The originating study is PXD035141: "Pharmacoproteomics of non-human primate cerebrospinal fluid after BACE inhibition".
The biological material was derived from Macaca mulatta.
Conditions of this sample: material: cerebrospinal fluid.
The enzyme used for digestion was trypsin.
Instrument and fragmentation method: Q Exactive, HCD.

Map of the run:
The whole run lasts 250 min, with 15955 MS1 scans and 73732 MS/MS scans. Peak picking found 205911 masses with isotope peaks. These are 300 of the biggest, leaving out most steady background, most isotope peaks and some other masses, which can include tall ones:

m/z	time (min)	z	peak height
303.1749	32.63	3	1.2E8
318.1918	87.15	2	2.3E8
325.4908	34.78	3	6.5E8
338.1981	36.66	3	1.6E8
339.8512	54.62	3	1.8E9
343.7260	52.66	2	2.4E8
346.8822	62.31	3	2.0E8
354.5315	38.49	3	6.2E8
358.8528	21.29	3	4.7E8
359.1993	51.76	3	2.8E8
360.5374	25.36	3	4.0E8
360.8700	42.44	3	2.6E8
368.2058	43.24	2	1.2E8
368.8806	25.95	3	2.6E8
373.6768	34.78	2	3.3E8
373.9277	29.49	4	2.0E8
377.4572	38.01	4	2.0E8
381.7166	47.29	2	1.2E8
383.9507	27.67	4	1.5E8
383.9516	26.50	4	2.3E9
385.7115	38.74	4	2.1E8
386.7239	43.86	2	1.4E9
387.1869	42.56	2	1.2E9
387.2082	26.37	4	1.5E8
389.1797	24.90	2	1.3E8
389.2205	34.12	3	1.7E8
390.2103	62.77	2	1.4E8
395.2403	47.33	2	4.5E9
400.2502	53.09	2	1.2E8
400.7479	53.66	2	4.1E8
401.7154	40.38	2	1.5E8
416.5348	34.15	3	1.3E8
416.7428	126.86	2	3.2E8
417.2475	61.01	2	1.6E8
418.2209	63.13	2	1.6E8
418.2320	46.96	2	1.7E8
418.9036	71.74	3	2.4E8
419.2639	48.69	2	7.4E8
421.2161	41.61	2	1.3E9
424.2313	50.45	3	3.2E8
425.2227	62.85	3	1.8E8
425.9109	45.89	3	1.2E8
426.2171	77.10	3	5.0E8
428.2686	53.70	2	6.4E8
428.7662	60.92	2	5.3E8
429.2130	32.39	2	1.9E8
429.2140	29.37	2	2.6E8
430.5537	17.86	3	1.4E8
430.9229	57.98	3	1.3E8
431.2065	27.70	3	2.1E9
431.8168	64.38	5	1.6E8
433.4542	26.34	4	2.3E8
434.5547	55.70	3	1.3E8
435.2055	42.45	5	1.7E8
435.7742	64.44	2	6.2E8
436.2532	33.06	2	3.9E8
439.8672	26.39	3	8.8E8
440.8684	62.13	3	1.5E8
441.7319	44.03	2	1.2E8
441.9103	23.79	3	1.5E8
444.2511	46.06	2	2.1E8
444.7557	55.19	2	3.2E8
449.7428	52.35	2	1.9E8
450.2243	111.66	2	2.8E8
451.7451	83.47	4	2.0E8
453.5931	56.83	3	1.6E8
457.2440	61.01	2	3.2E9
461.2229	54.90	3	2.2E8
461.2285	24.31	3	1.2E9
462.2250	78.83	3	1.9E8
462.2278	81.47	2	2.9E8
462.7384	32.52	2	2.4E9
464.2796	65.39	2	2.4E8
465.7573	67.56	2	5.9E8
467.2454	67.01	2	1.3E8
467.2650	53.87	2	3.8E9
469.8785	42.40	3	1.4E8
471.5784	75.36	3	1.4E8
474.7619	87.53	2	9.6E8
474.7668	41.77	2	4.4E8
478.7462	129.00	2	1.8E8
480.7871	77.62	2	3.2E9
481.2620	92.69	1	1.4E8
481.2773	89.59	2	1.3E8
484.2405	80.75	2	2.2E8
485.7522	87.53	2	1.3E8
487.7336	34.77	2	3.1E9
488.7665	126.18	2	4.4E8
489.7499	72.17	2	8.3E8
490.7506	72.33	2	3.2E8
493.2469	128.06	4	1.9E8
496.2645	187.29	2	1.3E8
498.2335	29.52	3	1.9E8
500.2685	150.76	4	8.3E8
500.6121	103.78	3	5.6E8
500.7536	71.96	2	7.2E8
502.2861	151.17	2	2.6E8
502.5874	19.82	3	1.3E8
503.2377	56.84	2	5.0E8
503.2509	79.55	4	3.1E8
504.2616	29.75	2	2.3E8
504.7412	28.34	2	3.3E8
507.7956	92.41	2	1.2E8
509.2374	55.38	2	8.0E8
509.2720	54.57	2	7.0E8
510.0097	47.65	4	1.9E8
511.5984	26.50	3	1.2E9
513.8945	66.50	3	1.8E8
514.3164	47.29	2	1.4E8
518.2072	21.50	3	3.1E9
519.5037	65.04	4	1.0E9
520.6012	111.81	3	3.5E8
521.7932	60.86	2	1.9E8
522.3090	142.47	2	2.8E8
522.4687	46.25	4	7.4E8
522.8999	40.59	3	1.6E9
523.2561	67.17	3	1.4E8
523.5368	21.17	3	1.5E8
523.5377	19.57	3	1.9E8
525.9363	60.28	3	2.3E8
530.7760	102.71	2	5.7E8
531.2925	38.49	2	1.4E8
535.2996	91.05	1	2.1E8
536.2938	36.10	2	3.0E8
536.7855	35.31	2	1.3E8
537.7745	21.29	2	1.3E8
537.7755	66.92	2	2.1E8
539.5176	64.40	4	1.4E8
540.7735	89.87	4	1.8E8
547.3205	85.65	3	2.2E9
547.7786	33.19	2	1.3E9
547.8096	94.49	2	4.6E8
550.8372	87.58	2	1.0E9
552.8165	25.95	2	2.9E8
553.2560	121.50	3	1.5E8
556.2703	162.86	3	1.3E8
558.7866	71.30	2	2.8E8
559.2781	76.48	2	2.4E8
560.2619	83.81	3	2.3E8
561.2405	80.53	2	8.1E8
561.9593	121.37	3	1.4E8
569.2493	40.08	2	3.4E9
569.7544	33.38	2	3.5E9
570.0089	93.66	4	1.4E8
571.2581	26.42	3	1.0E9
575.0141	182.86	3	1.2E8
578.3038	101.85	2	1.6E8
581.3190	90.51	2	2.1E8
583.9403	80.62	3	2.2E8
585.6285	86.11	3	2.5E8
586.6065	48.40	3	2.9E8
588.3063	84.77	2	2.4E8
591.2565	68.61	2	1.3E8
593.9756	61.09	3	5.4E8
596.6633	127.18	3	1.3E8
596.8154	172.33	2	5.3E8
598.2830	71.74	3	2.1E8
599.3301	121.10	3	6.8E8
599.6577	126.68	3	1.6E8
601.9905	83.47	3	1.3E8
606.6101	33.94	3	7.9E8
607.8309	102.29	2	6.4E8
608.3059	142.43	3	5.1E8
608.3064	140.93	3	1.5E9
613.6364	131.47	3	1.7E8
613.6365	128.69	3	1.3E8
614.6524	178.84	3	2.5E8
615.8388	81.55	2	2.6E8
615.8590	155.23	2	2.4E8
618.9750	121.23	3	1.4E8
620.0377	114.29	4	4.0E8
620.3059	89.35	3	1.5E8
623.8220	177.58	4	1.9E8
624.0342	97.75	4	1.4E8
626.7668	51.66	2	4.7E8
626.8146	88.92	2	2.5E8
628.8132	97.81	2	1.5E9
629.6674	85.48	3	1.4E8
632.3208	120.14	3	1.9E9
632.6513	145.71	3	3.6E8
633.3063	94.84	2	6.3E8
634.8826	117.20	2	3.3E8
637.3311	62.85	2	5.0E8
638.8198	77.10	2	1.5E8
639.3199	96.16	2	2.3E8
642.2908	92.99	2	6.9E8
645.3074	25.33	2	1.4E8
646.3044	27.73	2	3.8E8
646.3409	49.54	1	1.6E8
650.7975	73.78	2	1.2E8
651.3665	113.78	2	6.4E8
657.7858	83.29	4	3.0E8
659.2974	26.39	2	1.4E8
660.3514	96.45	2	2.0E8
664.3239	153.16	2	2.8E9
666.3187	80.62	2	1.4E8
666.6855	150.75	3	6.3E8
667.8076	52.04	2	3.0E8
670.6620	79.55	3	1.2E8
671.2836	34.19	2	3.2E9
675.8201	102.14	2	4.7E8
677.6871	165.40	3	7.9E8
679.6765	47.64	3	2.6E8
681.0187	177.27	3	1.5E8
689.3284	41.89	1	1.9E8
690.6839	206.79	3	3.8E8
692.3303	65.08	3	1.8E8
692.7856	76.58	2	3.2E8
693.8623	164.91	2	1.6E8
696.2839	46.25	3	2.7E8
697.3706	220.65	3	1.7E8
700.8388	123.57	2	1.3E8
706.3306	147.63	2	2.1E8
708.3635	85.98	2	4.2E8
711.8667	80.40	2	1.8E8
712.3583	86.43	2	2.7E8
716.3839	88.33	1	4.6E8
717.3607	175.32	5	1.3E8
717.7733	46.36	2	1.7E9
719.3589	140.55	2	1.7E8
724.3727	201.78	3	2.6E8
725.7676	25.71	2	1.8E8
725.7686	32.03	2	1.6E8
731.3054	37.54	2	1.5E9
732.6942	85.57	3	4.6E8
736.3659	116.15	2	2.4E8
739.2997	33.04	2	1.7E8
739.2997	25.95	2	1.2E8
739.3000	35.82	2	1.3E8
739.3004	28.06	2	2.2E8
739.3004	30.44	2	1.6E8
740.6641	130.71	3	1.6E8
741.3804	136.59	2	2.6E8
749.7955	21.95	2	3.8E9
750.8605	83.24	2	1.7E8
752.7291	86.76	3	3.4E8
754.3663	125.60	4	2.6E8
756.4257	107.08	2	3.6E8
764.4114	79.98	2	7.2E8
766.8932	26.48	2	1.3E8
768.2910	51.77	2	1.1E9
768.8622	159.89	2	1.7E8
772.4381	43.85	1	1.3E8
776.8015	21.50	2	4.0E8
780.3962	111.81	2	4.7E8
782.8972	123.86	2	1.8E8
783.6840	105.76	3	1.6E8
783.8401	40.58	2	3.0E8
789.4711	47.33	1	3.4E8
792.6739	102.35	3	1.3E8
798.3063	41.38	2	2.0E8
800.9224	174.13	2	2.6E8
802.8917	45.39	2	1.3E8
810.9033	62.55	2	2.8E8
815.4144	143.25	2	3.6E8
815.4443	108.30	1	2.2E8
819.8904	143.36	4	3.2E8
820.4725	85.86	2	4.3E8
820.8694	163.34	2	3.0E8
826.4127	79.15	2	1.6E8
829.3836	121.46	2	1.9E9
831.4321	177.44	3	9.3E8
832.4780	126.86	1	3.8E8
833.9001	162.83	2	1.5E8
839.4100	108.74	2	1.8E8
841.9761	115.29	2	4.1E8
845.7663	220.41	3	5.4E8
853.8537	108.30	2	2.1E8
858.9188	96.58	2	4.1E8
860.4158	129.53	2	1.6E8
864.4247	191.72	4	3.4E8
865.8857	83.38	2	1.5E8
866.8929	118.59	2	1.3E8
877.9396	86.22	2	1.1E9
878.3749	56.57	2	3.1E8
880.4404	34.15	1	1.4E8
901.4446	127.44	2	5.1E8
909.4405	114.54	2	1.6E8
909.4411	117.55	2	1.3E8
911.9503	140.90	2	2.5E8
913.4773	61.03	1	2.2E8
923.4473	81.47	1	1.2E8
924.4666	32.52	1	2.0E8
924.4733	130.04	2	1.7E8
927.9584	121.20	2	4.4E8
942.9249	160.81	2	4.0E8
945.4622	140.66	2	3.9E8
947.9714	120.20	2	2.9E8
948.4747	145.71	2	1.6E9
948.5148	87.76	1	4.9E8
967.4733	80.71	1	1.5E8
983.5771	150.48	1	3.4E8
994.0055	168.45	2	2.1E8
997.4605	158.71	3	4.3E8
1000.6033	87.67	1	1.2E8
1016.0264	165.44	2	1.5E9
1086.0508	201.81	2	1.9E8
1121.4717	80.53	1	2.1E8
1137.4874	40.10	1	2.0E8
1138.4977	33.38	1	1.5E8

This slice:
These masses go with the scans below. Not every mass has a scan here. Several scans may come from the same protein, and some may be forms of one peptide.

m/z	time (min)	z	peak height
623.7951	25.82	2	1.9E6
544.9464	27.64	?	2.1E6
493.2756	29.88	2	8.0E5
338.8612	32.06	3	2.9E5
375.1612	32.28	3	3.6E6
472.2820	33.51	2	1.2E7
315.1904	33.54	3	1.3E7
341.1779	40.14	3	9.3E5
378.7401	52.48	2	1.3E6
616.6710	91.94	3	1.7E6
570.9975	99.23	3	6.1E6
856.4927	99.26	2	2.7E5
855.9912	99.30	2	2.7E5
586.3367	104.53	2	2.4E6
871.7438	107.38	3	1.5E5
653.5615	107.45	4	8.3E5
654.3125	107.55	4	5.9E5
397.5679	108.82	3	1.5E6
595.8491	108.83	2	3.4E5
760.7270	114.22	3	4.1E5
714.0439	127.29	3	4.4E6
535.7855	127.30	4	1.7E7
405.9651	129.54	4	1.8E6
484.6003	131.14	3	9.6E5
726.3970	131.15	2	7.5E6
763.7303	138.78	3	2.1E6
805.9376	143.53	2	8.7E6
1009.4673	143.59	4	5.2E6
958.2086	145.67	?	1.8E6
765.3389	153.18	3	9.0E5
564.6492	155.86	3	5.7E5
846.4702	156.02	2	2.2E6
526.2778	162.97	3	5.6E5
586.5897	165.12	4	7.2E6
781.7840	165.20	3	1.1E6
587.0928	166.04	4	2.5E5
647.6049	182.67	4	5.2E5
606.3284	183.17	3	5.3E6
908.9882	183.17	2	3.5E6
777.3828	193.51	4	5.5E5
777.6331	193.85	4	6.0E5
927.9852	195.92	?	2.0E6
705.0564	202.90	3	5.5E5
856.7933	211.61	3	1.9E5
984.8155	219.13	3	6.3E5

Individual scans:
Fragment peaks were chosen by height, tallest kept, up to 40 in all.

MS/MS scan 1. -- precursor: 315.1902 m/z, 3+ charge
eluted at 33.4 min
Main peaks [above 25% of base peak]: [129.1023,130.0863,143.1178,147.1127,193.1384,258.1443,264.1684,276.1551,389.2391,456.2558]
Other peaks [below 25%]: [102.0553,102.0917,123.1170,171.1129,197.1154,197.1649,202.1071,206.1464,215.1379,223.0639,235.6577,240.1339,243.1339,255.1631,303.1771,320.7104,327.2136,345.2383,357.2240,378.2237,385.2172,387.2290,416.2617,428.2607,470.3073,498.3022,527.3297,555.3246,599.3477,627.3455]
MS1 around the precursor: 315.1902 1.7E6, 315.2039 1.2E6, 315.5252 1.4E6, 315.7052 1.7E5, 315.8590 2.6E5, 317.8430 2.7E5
Ions assigned: 147.1127 is y1 +K, 276.1551 is y2 +E, 389.2391 is y3 +I, 387.2290 is y6²⁺ +REV, 171.1129 is b2 +GL, 327.2136 is b3 +R, 456.2558 is b4 +E, 555.3246 is b5 +V, 129.1023 is y1-H2O, 130.0863 is y1-NH3, 258.1443 is y2-H2O, 378.2237 is y6-H2O²⁺, 143.1178 is a2, 428.2607 is a4, 527.3297 is a5, 215.1379 is internal IE-CO, 243.1339 is internal IE, 385.2172 is internal REV, 498.3022 is internal LREV, 102.0553 is E immonium
Match: GLREVIEK, 0.99
From: Phospholipid transfer protein (PLTP, F6RAY8)

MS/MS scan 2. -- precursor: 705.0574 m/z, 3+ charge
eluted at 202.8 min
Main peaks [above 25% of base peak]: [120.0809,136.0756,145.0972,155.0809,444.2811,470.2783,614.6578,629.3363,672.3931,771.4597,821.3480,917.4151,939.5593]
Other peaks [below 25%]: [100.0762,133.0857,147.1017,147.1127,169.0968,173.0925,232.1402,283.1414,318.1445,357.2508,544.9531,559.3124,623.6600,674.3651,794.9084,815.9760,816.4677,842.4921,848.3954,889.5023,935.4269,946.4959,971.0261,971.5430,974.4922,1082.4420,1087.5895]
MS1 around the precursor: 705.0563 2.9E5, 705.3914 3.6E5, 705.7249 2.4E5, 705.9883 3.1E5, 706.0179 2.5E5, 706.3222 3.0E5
Ions assigned: no assignments
Match: unknown

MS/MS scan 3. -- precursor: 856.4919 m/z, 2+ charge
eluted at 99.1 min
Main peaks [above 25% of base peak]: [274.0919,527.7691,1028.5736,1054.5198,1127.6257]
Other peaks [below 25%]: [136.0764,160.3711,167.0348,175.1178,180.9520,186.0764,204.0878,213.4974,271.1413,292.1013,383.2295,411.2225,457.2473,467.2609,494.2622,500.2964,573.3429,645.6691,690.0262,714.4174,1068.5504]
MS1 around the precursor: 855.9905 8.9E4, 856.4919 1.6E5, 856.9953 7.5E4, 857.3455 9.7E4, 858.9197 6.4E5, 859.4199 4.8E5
Ions assigned: 175.1178 is y1 +R, 714.4174 is y6, 1028.5736 is y9 +GKE, 1127.6257 is y10 +V, 271.1413 is b3 +VGN, 467.2609 is b5-H2O
Match: VGNLTVVGKEPESILR via the M+1 peak, 0.90
From: Aspartate aminotransferase (GOT1, H9EVG6)

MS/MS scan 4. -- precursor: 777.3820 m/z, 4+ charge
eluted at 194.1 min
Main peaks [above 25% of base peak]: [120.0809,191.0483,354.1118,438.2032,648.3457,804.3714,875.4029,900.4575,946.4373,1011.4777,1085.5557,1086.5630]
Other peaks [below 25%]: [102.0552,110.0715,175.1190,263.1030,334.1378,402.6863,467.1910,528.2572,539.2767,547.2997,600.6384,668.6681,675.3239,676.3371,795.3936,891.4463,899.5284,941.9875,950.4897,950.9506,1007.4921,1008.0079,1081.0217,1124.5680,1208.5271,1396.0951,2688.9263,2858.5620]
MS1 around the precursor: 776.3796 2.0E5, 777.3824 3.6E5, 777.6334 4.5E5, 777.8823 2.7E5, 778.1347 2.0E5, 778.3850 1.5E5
Ions assigned: 175.1190 is y1 +R, 547.2997 is y5, 648.3457 is y6 +T, 1011.4777 is y9 +TFD, 1124.5680 is y10 +I, 795.3936 is y14²⁺, 900.4575 is y16²⁺ +PL, 600.6384 is y16³⁺, 1007.4921 is y18²⁺ +DV, 1081.0217 is y19²⁺ +F, 528.2572 is b4, 675.3239 is b5 +F, 804.3714 is b6 +E, 402.6863 is b6²⁺, 875.4029 is b7 +A, 438.2032 is b7²⁺, 946.4373 is b8 +A, 1208.5271 is b10 +FD, 891.4463 is y16-H2O²⁺, 263.1030 is internal FD, 334.1378 is internal AFD, 676.3371 is internal PLNVDH, 102.0552 is E immonium, 110.0715 is H immonium, 120.0809 is F immonium
Match: HNLYFEAAFDVPLNVDHITFDTPFAGR, 0.99
From: Biotinidase (BTD, A0A1D5Q9Y5)

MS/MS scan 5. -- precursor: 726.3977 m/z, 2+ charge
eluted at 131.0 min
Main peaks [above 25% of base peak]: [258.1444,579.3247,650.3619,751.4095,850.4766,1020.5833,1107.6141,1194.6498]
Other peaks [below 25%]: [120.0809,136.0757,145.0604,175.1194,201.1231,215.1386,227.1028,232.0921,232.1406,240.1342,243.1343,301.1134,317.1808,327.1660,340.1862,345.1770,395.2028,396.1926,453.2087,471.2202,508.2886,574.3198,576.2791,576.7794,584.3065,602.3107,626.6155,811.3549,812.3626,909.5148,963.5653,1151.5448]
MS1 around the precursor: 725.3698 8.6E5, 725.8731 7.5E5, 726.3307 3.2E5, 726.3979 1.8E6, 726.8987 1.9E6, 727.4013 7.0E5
Ions assigned: 175.1194 is y1 +R, 232.1406 is y2 +G, 395.2028 is y3 +Y, 508.2886 is y4 +L, 579.3247 is y5 +A, 650.3619 is y6 +A, 751.4095 is y7 +T, 850.4766 is y8 +V, 963.5653 is y9 +L, 1020.5833 is y10 +G, 1107.6141 is y11 +S, 1194.6498 is y12 +S, 145.0604 is b2 +SG, 258.1444 is b3 +L, 345.1770 is b4 +S, 602.3107 is b7 +SGL, 240.1342 is b3-H2O, 327.1660 is b4-H2O, 471.2202 is b6-H2O, 584.3065 is b7-H2O, 317.1808 is a4, 574.3198 is a7, 201.1231 is internal LS, 232.0921 is internal SSG, 136.0757 is Y immonium
Match: SGLSSGLVTAALYGR, 0.99
From: Biotinidase (BTD, A0A1D5Q9Y5)

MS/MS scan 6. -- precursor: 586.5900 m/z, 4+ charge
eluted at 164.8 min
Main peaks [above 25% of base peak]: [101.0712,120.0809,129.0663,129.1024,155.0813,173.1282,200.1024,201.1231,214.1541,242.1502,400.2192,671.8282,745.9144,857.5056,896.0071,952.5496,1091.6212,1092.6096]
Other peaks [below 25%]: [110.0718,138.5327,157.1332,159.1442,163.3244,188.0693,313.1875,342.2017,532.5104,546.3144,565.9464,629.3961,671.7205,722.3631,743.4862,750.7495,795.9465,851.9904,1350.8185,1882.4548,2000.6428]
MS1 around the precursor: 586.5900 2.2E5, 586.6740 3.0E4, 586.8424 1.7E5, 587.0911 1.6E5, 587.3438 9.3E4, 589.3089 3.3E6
Ions assigned: 629.3961 is y5, 857.5056 is y7 +DL, 1091.6212 is y9 +PH, 546.3144 is y9²⁺, 745.9144 is y13²⁺, 851.9904 is y15²⁺ +LV, 129.0663 is b2 +AG, 200.1024 is b3 +A, 313.1875 is b4 +L, 101.0712 is a2, 173.1282 is internal LS-CO, 201.1231 is internal LS, 214.1541 is internal LQ-CO, 242.1502 is internal LQ, 342.2017 is internal LDI, 400.2192 is internal VGDK, 110.0718 is H immonium
Match: AGALQLSLVGDKVPHDLDILLR, 0.90
From: Phospholipid transfer protein (PLTP, F6RAY8)

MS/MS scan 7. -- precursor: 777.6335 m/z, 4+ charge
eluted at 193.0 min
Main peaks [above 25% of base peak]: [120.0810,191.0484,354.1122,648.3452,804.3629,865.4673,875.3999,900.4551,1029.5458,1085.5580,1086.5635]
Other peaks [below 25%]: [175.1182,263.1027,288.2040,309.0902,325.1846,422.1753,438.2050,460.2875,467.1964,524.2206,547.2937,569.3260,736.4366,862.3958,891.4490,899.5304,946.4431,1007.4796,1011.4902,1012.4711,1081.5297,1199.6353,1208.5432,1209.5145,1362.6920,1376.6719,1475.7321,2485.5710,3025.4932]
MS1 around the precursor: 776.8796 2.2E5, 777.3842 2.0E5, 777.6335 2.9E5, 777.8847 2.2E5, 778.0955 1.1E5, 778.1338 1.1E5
Ions assigned: 175.1182 is y1 +R, 547.2937 is y5, 648.3452 is y6 +T, 1011.4902 is y9 +TFD, 1376.6719 is y12 +DHI, 1475.7321 is y13 +V, 900.4551 is y16²⁺ +PLN, 804.3629 is b6, 875.3999 is b7 +A, 438.2050 is b7²⁺, 946.4431 is b8 +A, 1208.5432 is b10 +FD, 891.4490 is y16-H2O²⁺, 325.1846 is internal PLN, 120.0810 is F immonium
Match: HNLYFEAAFDVPLNVDHITFDTPFAGR via the M+1 peak, 0.90
From: Biotinidase (BTD, A0A1D5Q9Y5)

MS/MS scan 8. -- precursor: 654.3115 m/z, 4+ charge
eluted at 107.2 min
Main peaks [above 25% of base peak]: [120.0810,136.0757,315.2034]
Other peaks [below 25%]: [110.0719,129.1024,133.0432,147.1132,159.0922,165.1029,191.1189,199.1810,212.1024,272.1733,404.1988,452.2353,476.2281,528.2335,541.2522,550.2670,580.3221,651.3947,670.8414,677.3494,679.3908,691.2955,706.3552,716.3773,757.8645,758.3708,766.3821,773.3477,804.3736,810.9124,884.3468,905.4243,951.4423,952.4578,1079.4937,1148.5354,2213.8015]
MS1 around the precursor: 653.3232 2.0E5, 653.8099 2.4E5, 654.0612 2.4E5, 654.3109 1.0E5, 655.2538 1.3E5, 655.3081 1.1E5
Ions assigned: 147.1132 is y1 +K, 315.2034 is y3 +PA, 677.3494 is y12²⁺, 528.2335 is b4, 691.2955 is b5 +Y, 804.3736 is b6 +L, 951.4423 is b7 +F, 476.2281 is b7²⁺, 129.1024 is y1-H2O, 952.4578 is y16-NH3²⁺, 541.2522 is b8-NH3²⁺, 212.1024 is internal PN, 120.0810 is F immonium, 133.0432 is C(cam) immonium, 136.0757 is Y immonium
Match: RPNC[Carbamidomethyl]YLFFC[Carbamidomethyl]PNEEAC[Carbamidomethyl]PLKPAK via the M+3 peak, 0.80; alternatively RPNC[Carbamidomethyl]YLFFC[Carbamidomethyl]PN[Deamidated]EEAC[Carbamidomethyl]PLKPAK via the M+2 peak, 0.10
Deamidation and a 13C precursor both add about 1 Da.
From: MANSC domain containing 1 (MANSC1, A0A1D5R7E9)

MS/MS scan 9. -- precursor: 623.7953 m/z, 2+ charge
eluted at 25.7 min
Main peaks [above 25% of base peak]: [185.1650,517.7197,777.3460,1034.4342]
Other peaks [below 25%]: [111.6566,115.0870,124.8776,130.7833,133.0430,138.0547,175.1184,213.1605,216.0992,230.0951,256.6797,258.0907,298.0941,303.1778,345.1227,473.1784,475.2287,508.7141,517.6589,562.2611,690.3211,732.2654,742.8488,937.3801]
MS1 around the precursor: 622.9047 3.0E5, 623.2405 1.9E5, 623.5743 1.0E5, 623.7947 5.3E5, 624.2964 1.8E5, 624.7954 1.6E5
Ions assigned: 175.1184 is y1 +R, 303.1778 is y3 +AG, 475.2287 is y5 +GD, 562.2611 is y6 +S, 690.3211 is y7 +Q, 777.3460 is y8 +S, 937.3801 is y9 +C[Carbamidomethyl], 1034.4342 is y10 +P, 517.7197 is y10²⁺, 213.1605 is b2 +LV, 508.7141 is y10-H2O²⁺, 185.1650 is a2, 216.0992 is internal SQ, 230.0951 is internal PC[Carbamidomethyl]-CO, 258.0907 is internal PC[Carbamidomethyl], 345.1227 is internal PC[Carbamidomethyl]S, 473.1784 is internal PC[Carbamidomethyl]SQ, 133.0430 is C(cam) immonium
Match: LVPC[Carbamidomethyl]SQSGDAGR, 0.99
From: Endothelin-3 (EDN3, A0A5F8A930)

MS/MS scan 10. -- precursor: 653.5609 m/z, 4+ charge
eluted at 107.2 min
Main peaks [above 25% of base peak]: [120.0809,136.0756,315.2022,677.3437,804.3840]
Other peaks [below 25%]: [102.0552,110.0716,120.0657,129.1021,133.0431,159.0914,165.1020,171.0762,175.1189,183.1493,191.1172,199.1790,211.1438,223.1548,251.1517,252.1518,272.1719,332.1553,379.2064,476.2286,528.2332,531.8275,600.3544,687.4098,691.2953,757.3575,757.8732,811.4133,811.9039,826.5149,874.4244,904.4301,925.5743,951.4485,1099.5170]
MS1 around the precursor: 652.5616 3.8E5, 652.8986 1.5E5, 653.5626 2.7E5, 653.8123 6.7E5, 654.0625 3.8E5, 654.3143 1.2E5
Ions assigned: 315.2022 is y3 +PAK, 677.3437 is y12²⁺, 757.3575 is y13²⁺ +C[Carbamidomethyl], 904.4301 is y15²⁺ +FF, 528.2332 is b4, 691.2953 is b5 +Y, 804.3840 is b6 +L, 951.4485 is b7 +F, 476.2286 is b7²⁺, 129.1021 is y1-H2O, 183.1493 is internal PL-CO, 211.1438 is internal PL, 102.0552 is E immonium, 120.0809 is F immonium, 133.0431 is C(cam) immonium, 136.0756 is Y immonium
Match: RPNC[Carbamidomethyl]YLFFC[Carbamidomethyl]PNEEAC[Carbamidomethyl]PLKPAK, 0.90
From: MANSC domain containing 1 (MANSC1, A0A1D5R7E9)

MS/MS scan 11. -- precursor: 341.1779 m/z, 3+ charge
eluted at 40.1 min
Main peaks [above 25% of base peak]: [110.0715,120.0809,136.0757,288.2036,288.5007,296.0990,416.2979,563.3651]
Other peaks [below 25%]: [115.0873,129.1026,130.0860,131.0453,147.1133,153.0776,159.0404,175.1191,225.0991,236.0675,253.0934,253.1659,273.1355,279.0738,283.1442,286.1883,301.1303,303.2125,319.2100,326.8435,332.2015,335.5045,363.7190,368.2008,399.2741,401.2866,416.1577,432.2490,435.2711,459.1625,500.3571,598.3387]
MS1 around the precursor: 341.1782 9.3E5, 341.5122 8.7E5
Ions assigned: 147.1133 is y1 +K, 303.2125 is y2 +R, 416.2979 is y3 +L, 563.3651 is y4 +F, 363.7190 is y5²⁺ +Y, 432.2490 is y6²⁺ +H, 288.5007 is y6³⁺, 159.0404 is b1 +[Carbamyl]-D, 296.0990 is b2 +H, 459.1625 is b3 +Y, 129.1026 is y1-H2O, 130.0860 is y1-NH3, 286.1883 is y2-NH3, 399.2741 is y3-NH3, 131.0453 is a1, 335.5045 is precursor-NH3³⁺, 273.1355 is internal HY-CO, 301.1303 is internal HY, 110.0715 is H immonium, 120.0809 is F immonium, 136.0757 is Y immonium
Match: [Carbamyl]-DHYFLRK, 0.90
From: Biotinidase (BTD, A0A1D5Q9Y5)

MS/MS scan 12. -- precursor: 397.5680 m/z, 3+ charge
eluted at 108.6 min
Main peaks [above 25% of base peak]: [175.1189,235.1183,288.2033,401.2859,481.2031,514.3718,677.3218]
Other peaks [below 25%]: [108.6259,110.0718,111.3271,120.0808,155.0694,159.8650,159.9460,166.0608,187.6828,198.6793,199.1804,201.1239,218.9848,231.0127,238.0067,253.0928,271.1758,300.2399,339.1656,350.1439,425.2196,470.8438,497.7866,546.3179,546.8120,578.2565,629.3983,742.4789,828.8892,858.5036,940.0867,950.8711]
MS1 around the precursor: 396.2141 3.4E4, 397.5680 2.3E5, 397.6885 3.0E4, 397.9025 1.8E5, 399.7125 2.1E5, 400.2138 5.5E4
Ions assigned: 175.1189 is y1 +R, 288.2033 is y2 +L, 401.2859 is y3 +L, 514.3718 is y4 +I, 629.3983 is y5 +D, 742.4789 is y6 +L, 497.7866 is y8²⁺ +HD, 546.3179 is y9²⁺ +P, 677.3218 is b6, 339.1656 is b6²⁺, 271.1758 is y2-NH3, 235.1183 is internal PH, 253.0928 is internal HD, 350.1439 is internal PHD, 481.2031 is internal HDLD, 578.2565 is internal PHDLD, 110.0718 is H immonium
Match: VPHDLDILLR, 0.99
From: Phospholipid transfer protein (PLTP, F6RAY8)

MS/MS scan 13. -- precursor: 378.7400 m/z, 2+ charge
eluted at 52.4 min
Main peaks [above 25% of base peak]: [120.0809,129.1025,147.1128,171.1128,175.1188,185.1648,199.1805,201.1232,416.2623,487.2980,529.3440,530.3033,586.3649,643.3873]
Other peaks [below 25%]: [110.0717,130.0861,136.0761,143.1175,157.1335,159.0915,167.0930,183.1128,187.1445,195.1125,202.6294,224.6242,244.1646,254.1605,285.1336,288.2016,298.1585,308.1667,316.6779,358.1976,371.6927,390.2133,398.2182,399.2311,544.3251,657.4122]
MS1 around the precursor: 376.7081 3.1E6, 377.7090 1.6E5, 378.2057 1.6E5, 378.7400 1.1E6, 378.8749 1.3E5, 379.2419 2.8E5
Ions assigned: 175.1188 is y1 +R, 288.2016 is y2 +L, 416.2623 is y3 +Q, 487.2980 is y4 +A, 586.3649 is y5 +V, 643.3873 is y6 +G, 171.1128 is b2 +LG, 399.2311 is y3-NH3, 143.1175 is a2
Match: LGVAQLR, 0.98
From: Semaphorin 3G (EGK_16681, A0A8J8YI24)

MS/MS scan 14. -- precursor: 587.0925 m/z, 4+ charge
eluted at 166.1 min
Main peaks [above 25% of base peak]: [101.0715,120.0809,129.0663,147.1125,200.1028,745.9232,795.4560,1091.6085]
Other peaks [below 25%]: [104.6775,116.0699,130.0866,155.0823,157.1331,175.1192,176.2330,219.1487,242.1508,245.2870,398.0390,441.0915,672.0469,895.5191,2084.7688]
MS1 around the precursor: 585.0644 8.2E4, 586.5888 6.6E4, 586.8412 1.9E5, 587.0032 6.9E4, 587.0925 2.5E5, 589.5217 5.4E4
Ions assigned: 175.1192 is y1 +R, 1091.6085 is y9, 745.9232 is y13²⁺, 795.4560 is y14²⁺ +V, 895.5191 is y16²⁺ +SL, 129.0663 is b2 +AG, 200.1028 is b3 +A, 101.0715 is a2, 242.1508 is internal LQ
Match: AGALQLSLVGDKVPHDLDILLR via the M+2 peak, 0.90
From: Phospholipid transfer protein (PLTP, F6RAY8)

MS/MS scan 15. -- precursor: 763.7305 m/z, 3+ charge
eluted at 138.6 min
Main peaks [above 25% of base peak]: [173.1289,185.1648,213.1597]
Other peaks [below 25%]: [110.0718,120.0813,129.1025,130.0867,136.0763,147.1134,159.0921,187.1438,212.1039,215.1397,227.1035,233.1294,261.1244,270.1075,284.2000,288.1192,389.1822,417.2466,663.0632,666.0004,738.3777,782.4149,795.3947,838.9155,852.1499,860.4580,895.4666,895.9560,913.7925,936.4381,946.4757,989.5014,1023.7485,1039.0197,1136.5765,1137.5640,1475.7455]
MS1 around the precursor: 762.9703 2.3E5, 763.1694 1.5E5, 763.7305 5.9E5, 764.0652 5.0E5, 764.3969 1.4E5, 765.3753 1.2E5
Ions assigned: 147.1134 is y1 +K, 417.2466 is y4 +GNV, 860.4580 is y7 +EWK, 989.5014 is y8 +E, 1136.5765 is y9 +F, 1475.7455 is y12 +PEL, 738.3777 is y12²⁺, 795.3947 is y13²⁺ +N, 838.9155 is y14²⁺ +S, 895.4666 is y15²⁺ +L, 1039.0197 is y18²⁺ +ADT, 213.1597 is b2 +IV, 284.2000 is b3 +A, 129.1025 is y1-H2O, 130.0867 is y1-NH3, 185.1648 is a2, 187.1438 is internal TL-CO, 212.1039 is internal NP, 215.1397 is internal TL, 227.1035 is internal PE, 270.1075 is internal ADT-H2O, 288.1192 is internal ADT, 120.0813 is F immonium, 159.0921 is W immonium
Match: IVADTLSNPELFEEWKGNVK, 0.99
From: Aspartate aminotransferase (GOT1, H9EVG6)

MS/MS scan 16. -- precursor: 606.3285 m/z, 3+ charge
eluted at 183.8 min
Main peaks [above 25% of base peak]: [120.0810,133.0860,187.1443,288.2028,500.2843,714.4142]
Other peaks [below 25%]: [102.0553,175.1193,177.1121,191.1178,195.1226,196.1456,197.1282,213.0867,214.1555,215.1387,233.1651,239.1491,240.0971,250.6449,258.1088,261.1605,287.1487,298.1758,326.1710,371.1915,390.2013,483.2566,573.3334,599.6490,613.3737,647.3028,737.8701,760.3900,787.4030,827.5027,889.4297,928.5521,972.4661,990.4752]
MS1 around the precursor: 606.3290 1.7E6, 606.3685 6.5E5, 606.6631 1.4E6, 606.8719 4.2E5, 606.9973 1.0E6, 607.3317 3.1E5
Ions assigned: 175.1193 is y1 +R, 288.2028 is y2 +L, 500.2843 is y4 +PD, 250.6449 is y4²⁺, 613.3737 is y5 +I, 714.4142 is y6 +T, 827.5027 is y7 +I, 928.5521 is y8 +T, 261.1605 is b2 +FL, 390.2013 is b3 +E, 647.3028 is b5 +QE, 760.3900 is b6 +L, 889.4297 is b7 +E, 990.4752 is b8 +T, 483.2566 is y4-NH3, 972.4661 is b8-H2O, 233.1651 is a2, 187.1443 is internal TI-CO, 197.1282 is internal TI-H2O, 213.0867 is internal PD, 215.1387 is internal TI, 240.0971 is internal EQ-H2O, 258.1088 is internal EQ, 326.1710 is internal IPD, 371.1915 is internal LEQ, 102.0553 is E immonium, 120.0810 is F immonium
Match: FLEQELETITIPDLR, 0.99
From: Phospholipid transfer protein (PLTP, F6RAY8)

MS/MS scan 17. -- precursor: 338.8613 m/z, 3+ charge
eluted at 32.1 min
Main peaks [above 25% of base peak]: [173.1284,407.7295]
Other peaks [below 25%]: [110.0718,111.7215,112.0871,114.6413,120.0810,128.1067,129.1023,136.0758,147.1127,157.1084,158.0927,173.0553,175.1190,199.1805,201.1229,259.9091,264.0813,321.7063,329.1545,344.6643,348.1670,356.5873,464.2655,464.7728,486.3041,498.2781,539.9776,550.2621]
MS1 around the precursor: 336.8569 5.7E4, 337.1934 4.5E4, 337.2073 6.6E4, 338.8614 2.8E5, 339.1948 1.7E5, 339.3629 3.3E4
Ions assigned: 175.1190 is y1 +R, 486.3041 is y4 +PTL, 321.7063 is y5²⁺ +R, 407.7295 is y7²⁺ +GD, 201.1229 is b2 +SL, 157.1084 is y1-H2O, 158.0927 is y1-NH3, 173.1284 is a2, 173.0553 is internal GD, 329.1545 is internal GDR, 112.0871 is R-NH3 immonium
Match: SLGDRPTLR, 0.99
From: Semaphorin-6B (SEMA6B, F7HCV6)

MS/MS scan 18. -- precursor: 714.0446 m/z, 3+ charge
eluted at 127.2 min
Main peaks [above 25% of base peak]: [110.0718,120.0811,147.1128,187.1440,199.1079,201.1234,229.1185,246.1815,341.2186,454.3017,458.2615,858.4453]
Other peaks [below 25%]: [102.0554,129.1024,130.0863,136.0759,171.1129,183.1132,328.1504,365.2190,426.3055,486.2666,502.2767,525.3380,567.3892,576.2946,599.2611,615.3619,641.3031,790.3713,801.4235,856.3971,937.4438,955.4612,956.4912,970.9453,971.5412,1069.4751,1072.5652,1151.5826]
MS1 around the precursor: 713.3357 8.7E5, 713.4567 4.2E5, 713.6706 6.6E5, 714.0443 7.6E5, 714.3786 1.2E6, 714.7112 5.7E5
Ions assigned: 147.1128 is y1 +K, 365.2190 is y3 +FA, 183.1132 is y3²⁺, 502.2767 is y4 +H, 615.3619 is y5 +L, 801.4235 is y7 +AD, 858.4453 is y8 +G, 971.5412 is y9 +I, 486.2666 is y9²⁺, 1072.5652 is y10 +T, 229.1185 is b2 +EV, 955.4612 is b9, 129.1024 is y1-H2O, 130.0863 is y1-NH3, 937.4438 is b9-H2O, 1151.5826 is b11-H2O, 576.2946 is b11-H2O²⁺, 102.0554 is a1, 201.1234 is a2, 171.1129 is internal IG, 110.0718 is H immonium, 120.0811 is F immonium
Match: EVVTNHAGFLTIGADLHFAK, 0.99
From: Phospholipid transfer protein (PLTP, F6RAY8)

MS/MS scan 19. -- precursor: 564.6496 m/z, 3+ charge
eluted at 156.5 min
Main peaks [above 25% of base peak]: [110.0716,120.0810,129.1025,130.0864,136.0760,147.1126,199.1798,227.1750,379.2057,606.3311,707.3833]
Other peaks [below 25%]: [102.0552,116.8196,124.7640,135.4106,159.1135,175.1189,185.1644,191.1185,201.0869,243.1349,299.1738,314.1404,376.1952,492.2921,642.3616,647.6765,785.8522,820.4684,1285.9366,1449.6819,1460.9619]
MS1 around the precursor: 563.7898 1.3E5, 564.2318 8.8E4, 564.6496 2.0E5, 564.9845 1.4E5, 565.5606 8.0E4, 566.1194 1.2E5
Ions assigned: 175.1189 is y1 +R, 379.2057 is y3 +GF, 492.2921 is y4 +L, 606.3311 is y5 +N, 707.3833 is y6 +T, 820.4684 is y7 +I, 227.1750 is b2 +LI, 199.1798 is a2, 201.0869 is internal AE, 243.1349 is internal EL, 102.0552 is E immonium, 120.0810 is F immonium
Match: LIAELGSTSITNLGFR, 0.90
From: FAM3 metabolism regulating signaling molecule C (FAM3C, A0A5K1U705)

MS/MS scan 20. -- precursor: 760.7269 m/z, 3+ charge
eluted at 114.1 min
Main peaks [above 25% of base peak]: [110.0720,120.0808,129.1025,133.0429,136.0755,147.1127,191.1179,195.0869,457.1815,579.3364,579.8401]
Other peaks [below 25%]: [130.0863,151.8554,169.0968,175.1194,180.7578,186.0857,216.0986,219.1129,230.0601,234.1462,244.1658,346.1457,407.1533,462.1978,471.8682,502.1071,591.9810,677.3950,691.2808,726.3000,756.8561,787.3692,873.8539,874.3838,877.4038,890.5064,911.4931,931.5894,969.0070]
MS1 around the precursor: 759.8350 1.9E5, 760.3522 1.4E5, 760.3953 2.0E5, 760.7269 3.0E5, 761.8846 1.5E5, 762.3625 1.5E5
Ions assigned: 147.1127 is y1 +K, 931.5894 is y9, 911.4931 is y17²⁺, 969.0070 is y18²⁺ +D, 195.0869 is b2 +HG, 457.1815 is b4 +FD, 129.1025 is y1-H2O, 130.0863 is y1-NH3, 216.0986 is internal QS, 110.0720 is H immonium, 120.0808 is F immonium, 133.0429 is C(cam) immonium
Match: HGFDPQSPLC[Carbamidomethyl]AHIILSGTVTK via the M+2 peak, 0.75
From: Protein CREG1 (CREG1, H9EWY6), if the peptide is right

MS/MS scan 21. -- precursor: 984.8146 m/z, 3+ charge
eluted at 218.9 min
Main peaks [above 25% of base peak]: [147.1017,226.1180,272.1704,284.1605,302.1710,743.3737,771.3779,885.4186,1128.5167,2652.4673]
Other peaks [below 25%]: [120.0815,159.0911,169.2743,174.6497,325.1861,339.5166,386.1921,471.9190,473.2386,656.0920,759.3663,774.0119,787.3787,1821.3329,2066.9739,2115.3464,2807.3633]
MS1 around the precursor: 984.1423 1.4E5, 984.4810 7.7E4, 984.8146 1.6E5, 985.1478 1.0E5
Ions assigned: 272.1704 is y2 +PR, 771.3779 is y6, 386.1921 is y6²⁺, 885.4186 is y7 +N, 1128.5167 is y9 +GW, 302.1710 is b3 +TSI, 284.1605 is b3-H2O, 226.1180 is internal PQ, 325.1861 is internal PQV, 473.2386 is internal PFLD, 120.0815 is F immonium, 159.0911 is W immonium
Match: TSIYPFLDFMPSPQVVGWNPC[Carbamidomethyl]LEPR via the M+2 peak, 0.60
From: Biotinidase (BTD, A0A1D5Q9Y5), if the peptide is right

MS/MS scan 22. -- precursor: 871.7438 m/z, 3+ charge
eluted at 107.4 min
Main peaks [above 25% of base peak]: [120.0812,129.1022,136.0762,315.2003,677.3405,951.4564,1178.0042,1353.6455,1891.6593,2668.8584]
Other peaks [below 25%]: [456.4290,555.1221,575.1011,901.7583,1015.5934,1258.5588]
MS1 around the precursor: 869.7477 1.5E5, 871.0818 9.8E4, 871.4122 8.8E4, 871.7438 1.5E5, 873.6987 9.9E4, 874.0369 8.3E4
Ions assigned: 315.2003 is y3 +PAK, 677.3405 is y12²⁺, 951.4564 is b7, 1258.5588 is b9 +FC[Carbamidomethyl], 129.1022 is y1-H2O, 120.0812 is F immonium, 136.0762 is Y immonium
Match: RPNC[Carbamidomethyl]YLFFC[Carbamidomethyl]PNEEAC[Carbamidomethyl]PLKPAK via the M+2 peak, 0.40; alternatively RPNC[Carbamidomethyl]YLFFC[Carbamidomethyl]PN[Deamidated]EEAC[Carbamidomethyl]PLKPAK via the M+1 peak, 0.20
Deamidation and a 13C precursor both add about 1 Da.
From: MANSC domain containing 1 (MANSC1, A0A1D5R7E9), if the peptide is right

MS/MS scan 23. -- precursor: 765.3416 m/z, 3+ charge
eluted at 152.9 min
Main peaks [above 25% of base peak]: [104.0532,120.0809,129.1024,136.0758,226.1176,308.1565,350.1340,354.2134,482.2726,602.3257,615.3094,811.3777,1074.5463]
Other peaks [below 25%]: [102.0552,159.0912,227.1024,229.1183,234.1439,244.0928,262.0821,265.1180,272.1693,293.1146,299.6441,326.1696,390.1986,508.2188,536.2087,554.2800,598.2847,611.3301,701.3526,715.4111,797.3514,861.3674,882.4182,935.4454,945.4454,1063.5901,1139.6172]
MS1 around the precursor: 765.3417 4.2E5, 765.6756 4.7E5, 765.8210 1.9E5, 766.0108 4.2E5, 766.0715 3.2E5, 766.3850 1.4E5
Ions assigned: 390.1986 is y3 +KQD, 615.3094 is y5 +PQ, 308.1565 is y5²⁺, 945.4454 is y8 +GC[Carbamidomethyl]I, 293.1146 is b2 +YE, 350.1340 is b3 +G, 536.2087 is b4 +W, 861.3674 is b7 +PEV, 244.0928 is y2-H2O, 598.2847 is y5-NH3, 299.6441 is y5-NH3²⁺, 265.1180 is a2, 508.2188 is a4, 226.1176 is internal PQ, 227.1024 is internal PE, 229.1183 is internal EV, 326.1696 is internal PEV, 354.2134 is internal PQK, 482.2726 is internal PQKQ, 554.2800 is internal PEVVE, 102.0552 is E immonium, 104.0532 is M immonium, 136.0758 is Y immonium, 159.0912 is W immonium
Match: YEGWPEVVEMEGC[Carbamidomethyl]IPQKQD, 0.90
From: FAM3 metabolism regulating signaling molecule C (FAM3C, A0A5K1U705)

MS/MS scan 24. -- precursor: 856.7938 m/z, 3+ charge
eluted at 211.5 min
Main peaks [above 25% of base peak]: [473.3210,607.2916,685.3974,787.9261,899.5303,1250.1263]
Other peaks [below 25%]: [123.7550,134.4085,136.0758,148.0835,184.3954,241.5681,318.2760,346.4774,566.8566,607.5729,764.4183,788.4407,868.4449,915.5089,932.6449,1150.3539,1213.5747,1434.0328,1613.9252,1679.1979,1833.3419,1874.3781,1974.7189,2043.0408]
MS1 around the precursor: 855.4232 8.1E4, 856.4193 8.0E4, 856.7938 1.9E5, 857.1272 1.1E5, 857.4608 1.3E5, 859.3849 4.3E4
Ions assigned: 473.3210 is y4, 685.3974 is y6 +PD, 899.5303 is y8 +TI, 1213.5747 is b10, 607.2916 is b10²⁺
Match: [Gln->pyro-Glu]-QEGLRFLEQELETITIPDLRGK, 0.60
From: Phospholipid transfer protein (PLTP, F6RAY8), if the peptide is right

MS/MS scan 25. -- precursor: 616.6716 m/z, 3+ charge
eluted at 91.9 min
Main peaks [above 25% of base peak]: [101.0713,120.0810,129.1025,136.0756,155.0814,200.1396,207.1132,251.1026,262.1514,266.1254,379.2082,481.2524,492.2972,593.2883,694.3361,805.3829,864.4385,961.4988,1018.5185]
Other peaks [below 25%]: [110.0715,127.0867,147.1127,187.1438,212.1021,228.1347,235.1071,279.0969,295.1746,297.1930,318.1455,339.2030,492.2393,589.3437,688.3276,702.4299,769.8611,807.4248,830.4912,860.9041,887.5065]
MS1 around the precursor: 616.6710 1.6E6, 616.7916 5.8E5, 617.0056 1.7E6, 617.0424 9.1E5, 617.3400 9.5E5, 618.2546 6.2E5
Ions assigned: 262.1514 is y2 +SR, 492.2393 is y4 +TE, 593.2883 is y5 +T, 694.3361 is y6 +T, 807.4248 is y7 +L, 864.4385 is y8 +G, 961.4988 is y9 +P, 481.2524 is y9²⁺, 1018.5185 is y10 +G, 266.1254 is b3 +AGH, 379.2082 is b4 +I, 492.2972 is b5 +I, 589.3437 is b6 +P, 295.1746 is b6²⁺, 702.4299 is b7 +L, 830.4912 is b8 +Q, 887.5065 is b9 +G, 101.0713 is a2, 127.0867 is internal GP-CO, 155.0814 is internal GP, 212.1021 is internal GPG, 339.2030 is internal PLQ, 110.0715 is H immonium
Match: AGHIIPLQGPGLTTTESR, 0.99
From: Lysosomal alpha-glucosidase (GAA, F7AD90)

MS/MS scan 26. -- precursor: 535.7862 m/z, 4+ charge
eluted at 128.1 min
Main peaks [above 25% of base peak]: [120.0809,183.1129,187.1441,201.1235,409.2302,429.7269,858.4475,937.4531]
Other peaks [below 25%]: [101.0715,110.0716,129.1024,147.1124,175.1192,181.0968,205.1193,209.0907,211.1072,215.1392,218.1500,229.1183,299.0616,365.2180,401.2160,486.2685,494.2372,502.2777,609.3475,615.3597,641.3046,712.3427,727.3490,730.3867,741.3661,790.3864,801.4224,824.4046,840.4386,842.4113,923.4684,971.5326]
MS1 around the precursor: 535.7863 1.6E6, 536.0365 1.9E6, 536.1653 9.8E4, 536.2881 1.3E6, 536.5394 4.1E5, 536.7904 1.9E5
Same neutral mass as scan 18, at another charge. The peaks in common include scan 18's y3, y3²⁺, y4, y5, y7, y8, y9 and y9²⁺.
Ions assigned: 147.1124 is y1 +K, 218.1500 is y2 +A, 365.2180 is y3 +F, 183.1129 is y3²⁺, 502.2777 is y4 +H, 615.3597 is y5 +L, 730.3867 is y6 +D, 801.4224 is y7 +A, 401.2160 is y7²⁺, 858.4475 is y8 +G, 429.7269 is y8²⁺, 971.5326 is y9 +I, 486.2685 is y9²⁺, 229.1183 is b2 +EV, 129.1024 is y1-H2O, 840.4386 is y8-H2O, 211.1072 is b2-H2O, 790.3864 is b8-H2O, 937.4531 is b9-H2O, 201.1235 is a2, 187.1441 is internal LT-CO, 215.1392 is internal LT, 110.0716 is H immonium, 120.0809 is F immonium
Match: EVVTNHAGFLTIGADLHFAK, 0.99
From: Phospholipid transfer protein (PLTP, F6RAY8)

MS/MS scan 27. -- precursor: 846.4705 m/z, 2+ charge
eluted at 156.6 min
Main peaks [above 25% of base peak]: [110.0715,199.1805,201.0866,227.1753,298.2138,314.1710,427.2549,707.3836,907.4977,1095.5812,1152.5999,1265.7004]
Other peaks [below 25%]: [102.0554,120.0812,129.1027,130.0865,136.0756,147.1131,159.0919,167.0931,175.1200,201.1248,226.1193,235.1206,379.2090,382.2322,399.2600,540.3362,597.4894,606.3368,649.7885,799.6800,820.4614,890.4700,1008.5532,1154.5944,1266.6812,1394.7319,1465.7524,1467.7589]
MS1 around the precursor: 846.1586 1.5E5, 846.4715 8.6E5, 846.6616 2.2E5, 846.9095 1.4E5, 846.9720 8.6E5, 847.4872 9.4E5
The same neutral mass as scan 19, at another charge and at about the same time. The peaks in common include that scan's b2, y1, y3, y5, y6 and y7.
Ions assigned: 175.1200 is y1 +R, 379.2090 is y3 +GF, 606.3368 is y5 +NL, 707.3836 is y6 +T, 820.4614 is y7 +I, 907.4977 is y8 +S, 1008.5532 is y9 +T, 1095.5812 is y10 +S, 1152.5999 is y11 +G, 1265.7004 is y12 +L, 1394.7319 is y13 +E, 1465.7524 is y14 +A, 227.1753 is b2 +LI, 298.2138 is b3 +A, 427.2549 is b4 +E, 540.3362 is b5 +L, 890.4700 is y8-NH3, 199.1805 is a2, 399.2600 is a4, 201.0866 is internal AE, 201.1248 is internal SI, 314.1710 is internal IAE, 102.0554 is E immonium, 120.0812 is F immonium
Match: LIAELGSTSITNLGFR, 0.99
From: FAM3 metabolism regulating signaling molecule C (FAM3C, A0A5K1U705)

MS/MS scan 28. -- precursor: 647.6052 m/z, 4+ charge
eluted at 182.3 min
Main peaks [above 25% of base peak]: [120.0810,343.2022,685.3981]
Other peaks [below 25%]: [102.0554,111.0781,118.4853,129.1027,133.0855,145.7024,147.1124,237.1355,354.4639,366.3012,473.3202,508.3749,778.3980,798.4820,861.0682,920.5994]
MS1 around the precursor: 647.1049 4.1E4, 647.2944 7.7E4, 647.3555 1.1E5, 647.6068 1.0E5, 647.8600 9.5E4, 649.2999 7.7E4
Ions assigned: 147.1124 is y1 +K, 473.3202 is y4 +LRG, 685.3981 is y6 +PD, 343.2022 is y6²⁺, 798.4820 is y7 +I, 129.1027 is y1-H2O, 102.0554 is E immonium, 120.0810 is F immonium
Match: QEGLRFLEQELETITIPDLRGK via the M+2 peak, 0.60
From: Phospholipid transfer protein (PLTP, F6RAY8), if the peptide is right

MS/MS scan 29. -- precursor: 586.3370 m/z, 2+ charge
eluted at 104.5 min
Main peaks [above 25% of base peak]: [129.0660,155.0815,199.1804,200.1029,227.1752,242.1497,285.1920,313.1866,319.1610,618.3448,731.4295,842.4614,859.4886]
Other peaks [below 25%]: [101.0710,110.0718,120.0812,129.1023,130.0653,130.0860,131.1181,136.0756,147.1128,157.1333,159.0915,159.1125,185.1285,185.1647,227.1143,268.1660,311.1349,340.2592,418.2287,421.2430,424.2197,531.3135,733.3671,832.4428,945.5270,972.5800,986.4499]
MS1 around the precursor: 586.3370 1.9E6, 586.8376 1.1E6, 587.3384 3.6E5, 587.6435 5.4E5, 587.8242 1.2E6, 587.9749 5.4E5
Against scan 6, the neutral mass is about 1171.67 Da lighter. Recurring here: scan 6's b2, b3 and b4.
Ions assigned: 147.1128 is y1 +K, 319.1610 is y3 +GD, 418.2287 is y4 +V, 531.3135 is y5 +L, 618.3448 is y6 +S, 731.4295 is y7 +L, 859.4886 is y8 +Q, 972.5800 is y9 +L, 129.0660 is b2 +AG, 200.1029 is b3 +A, 313.1866 is b4 +L, 129.1023 is y1-H2O, 130.0860 is y1-NH3, 842.4614 is y8-NH3, 421.2430 is y8-H2O²⁺, 424.2197 is b5-NH3, 101.0710 is a2, 285.1920 is a4, 157.1333 is internal AL-CO, 185.1285 is internal AL, 242.1497 is internal LQ
Match: AGALQLSLVGDK, 0.99
From: Phospholipid transfer protein (PLTP, F6RAY8)

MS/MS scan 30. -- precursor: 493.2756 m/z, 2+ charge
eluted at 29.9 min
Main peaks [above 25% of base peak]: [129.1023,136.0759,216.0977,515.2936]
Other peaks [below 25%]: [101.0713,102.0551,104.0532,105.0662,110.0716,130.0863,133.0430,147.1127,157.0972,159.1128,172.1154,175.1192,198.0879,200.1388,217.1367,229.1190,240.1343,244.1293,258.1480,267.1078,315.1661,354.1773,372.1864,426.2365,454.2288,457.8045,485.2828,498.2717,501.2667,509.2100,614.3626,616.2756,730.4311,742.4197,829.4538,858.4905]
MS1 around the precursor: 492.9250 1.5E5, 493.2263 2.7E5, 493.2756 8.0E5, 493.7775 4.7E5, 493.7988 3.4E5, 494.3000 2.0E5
Ions assigned: 175.1192 is y1 +R, 515.2936 is y5, 258.1480 is y5²⁺, 614.3626 is y6 +V, 742.4197 is y7 +Q, 829.4538 is y8 +S, 157.0972 is b2 +GV, 244.1293 is b3 +S, 372.1864 is b4 +Q, 498.2717 is y5-NH3, 354.1773 is b4-H2O, 454.2288 is b5-NH3, 129.1023 is a2, 198.0879 is internal SQ-H2O, 216.0977 is internal SQ, 315.1661 is internal VSQ, 426.2365 is internal QVPT, 101.0713 is Q immonium
Match: GVSQVPTAAR, 0.99
From: Endothelin-3 (EDN3, A0A5F8A930)

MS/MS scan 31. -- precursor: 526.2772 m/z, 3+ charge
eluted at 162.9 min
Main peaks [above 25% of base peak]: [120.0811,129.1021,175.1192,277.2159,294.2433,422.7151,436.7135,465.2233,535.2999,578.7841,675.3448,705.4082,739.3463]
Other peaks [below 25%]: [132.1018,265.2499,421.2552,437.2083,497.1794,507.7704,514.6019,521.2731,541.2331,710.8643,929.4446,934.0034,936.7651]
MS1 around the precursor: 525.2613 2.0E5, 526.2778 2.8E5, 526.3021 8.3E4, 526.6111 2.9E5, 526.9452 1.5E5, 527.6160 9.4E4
Ions assigned: 175.1192 is y1 +R, 421.2552 is y3 +FV, 535.2999 is y4 +N, 705.4082 is y6 +GI, 436.7135 is y7²⁺ +E[Cation:K], 710.8643 is y12²⁺, 929.4446 is b9, 129.1021 is a2, 120.0811 is F immonium
Match: GVQIPLPEGINFVR plus a potassium ion in place of a proton (+37.956 Da), site not determined, 0.90
From: Phospholipid transfer protein (PLTP, F6RAY8)

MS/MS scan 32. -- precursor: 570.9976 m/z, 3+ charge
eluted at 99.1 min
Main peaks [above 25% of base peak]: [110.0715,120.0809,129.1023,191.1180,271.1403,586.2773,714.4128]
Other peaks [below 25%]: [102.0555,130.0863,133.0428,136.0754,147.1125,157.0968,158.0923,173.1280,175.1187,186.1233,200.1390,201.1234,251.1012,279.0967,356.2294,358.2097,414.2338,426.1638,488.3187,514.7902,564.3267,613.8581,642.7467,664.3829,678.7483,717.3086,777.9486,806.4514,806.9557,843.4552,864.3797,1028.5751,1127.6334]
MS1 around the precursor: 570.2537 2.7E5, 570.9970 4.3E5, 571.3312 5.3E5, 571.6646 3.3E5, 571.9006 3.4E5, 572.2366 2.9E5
Ions assigned: 175.1187 is y1 +R, 488.3187 is y4 +SIL, 714.4128 is y6 +PE, 843.4552 is y7 +E, 1028.5751 is y9 +GK, 514.7902 is y9²⁺, 1127.6334 is y10 +V, 564.3267 is y10²⁺, 613.8581 is y11²⁺ +V, 664.3829 is y12²⁺ +T, 777.9486 is y14²⁺ +NL, 806.4514 is y15²⁺ +G, 157.0968 is b2 +VG, 271.1403 is b3 +N, 158.0923 is y1-NH3, 129.1023 is a2, 414.2338 is internal VGKE, 102.0555 is E immonium, 806.9557 is y15²⁺ M+1
Match: VGNLTVVGKEPESILR, 0.99
From: Aspartate aminotransferase (GOT1, H9EVG6)

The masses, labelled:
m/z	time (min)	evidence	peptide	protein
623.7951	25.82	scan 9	LVPC[Carbamidomethyl]SQSGDAGR	EDN3
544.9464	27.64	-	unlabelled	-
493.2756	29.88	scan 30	GVSQVPTAAR	EDN3
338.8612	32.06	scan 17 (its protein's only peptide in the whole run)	SLGDRPTLR	SEMA6B (rests on one peptide)
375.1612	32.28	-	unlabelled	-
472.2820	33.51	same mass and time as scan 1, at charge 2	GLREVIEK	PLTP
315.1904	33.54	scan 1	GLREVIEK	PLTP
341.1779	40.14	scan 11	[Carbamyl]-DHYFLRK	BTD
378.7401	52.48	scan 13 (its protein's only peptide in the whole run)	LGVAQLR	Semaphorin 3G (A0A8J8YI24) (rests on one peptide)
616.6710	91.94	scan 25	AGHIIPLQGPGLTTTESR	GAA
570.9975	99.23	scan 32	VGNLTVVGKEPESILR	GOT1
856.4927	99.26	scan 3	VGNLTVVGKEPESILR via the M+1 peak	GOT1
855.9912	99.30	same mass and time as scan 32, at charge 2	VGNLTVVGKEPESILR	GOT1
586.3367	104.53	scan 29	AGALQLSLVGDK	PLTP
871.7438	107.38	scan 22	RPNC[Carbamidomethyl]YLFFC[Carbamidomethyl]PNEEAC[Carbamidomethyl]PLKPAK via the M+2 peak (only a guess)	MANSC1, if the peptide is right
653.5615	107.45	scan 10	RPNC[Carbamidomethyl]YLFFC[Carbamidomethyl]PNEEAC[Carbamidomethyl]PLKPAK	MANSC1
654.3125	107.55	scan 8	RPNC[Carbamidomethyl]YLFFC[Carbamidomethyl]PNEEAC[Carbamidomethyl]PLKPAK via the M+3 peak (uncertain)	MANSC1
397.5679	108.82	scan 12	VPHDLDILLR	PLTP
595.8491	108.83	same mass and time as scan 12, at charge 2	VPHDLDILLR	PLTP
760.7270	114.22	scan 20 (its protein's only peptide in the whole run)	HGFDPQSPLC[Carbamidomethyl]AHIILSGTVTK via the M+2 peak (uncertain)	CREG1, if the peptide is right (rests on one peptide)
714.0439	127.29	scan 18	EVVTNHAGFLTIGADLHFAK	PLTP
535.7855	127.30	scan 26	EVVTNHAGFLTIGADLHFAK	PLTP
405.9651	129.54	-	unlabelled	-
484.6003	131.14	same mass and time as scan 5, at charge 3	SGLSSGLVTAALYGR	BTD
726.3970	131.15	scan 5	SGLSSGLVTAALYGR	BTD
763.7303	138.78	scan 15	IVADTLSNPELFEEWKGNVK	GOT1
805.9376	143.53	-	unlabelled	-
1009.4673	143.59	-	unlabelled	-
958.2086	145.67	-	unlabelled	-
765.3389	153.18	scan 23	YEGWPEVVEMEGC[Carbamidomethyl]IPQKQD	FAM3C
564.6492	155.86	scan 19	LIAELGSTSITNLGFR	FAM3C
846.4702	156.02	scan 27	LIAELGSTSITNLGFR	FAM3C
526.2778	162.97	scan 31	GVQIPLPEGINFVR plus a potassium ion in place of a proton (+37.956 Da), site not determined	PLTP
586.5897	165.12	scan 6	AGALQLSLVGDKVPHDLDILLR	PLTP
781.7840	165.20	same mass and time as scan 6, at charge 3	AGALQLSLVGDKVPHDLDILLR	PLTP
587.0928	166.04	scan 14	AGALQLSLVGDKVPHDLDILLR via the M+2 peak	PLTP
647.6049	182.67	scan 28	QEGLRFLEQELETITIPDLRGK via the M+2 peak (uncertain)	PLTP, if the peptide is right
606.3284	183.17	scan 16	FLEQELETITIPDLR	PLTP
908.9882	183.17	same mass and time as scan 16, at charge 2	FLEQELETITIPDLR	PLTP
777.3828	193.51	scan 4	HNLYFEAAFDVPLNVDHITFDTPFAGR	BTD
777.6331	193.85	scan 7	HNLYFEAAFDVPLNVDHITFDTPFAGR via the M+1 peak	BTD
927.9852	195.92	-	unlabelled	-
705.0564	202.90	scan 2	unlabelled	-
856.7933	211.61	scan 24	[Gln->pyro-Glu]-QEGLRFLEQELETITIPDLRGK (uncertain)	PLTP, if the peptide is right
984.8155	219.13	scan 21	TSIYPFLDFMPSPQVVGWNPC[Carbamidomethyl]LEPR via the M+2 peak (uncertain)	BTD, if the peptide is right

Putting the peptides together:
- Scans 1, 6, 12, 14, 16, 18, 26, 29 and 31: 7 peptides of Phospholipid transfer protein (PLTP, F6RAY8). These scans cover residues 61-75, 303-324 and 453-494 of its 516 residues. Scans 24 and 28 may belong here too.
- Scans 3, 15 and 32: 2 peptides of Aspartate aminotransferase (GOT1, H9EVG6). These scans cover residues 268-283 and 306-325 of its 413 residues.
- Scans 4, 5, 7 and 11: 3 peptides of Biotinidase (BTD, A0A1D5Q9Y5). These scans cover residues 243-269 and 547-568 of its 573 residues. Scan 21 may belong here too.
- Scans 9 and 30: 2 peptides of Endothelin-3 (EDN3, A0A5F8A930). These scans cover residues 19-30 and 32-41 of its 257 residues.
- Scans 19, 23 and 27: 2 peptides of FAM3 metabolism regulating signaling molecule C (FAM3C, A0A5K1U705). These scans cover residues 164-179 and 209-227 of its 227 residues.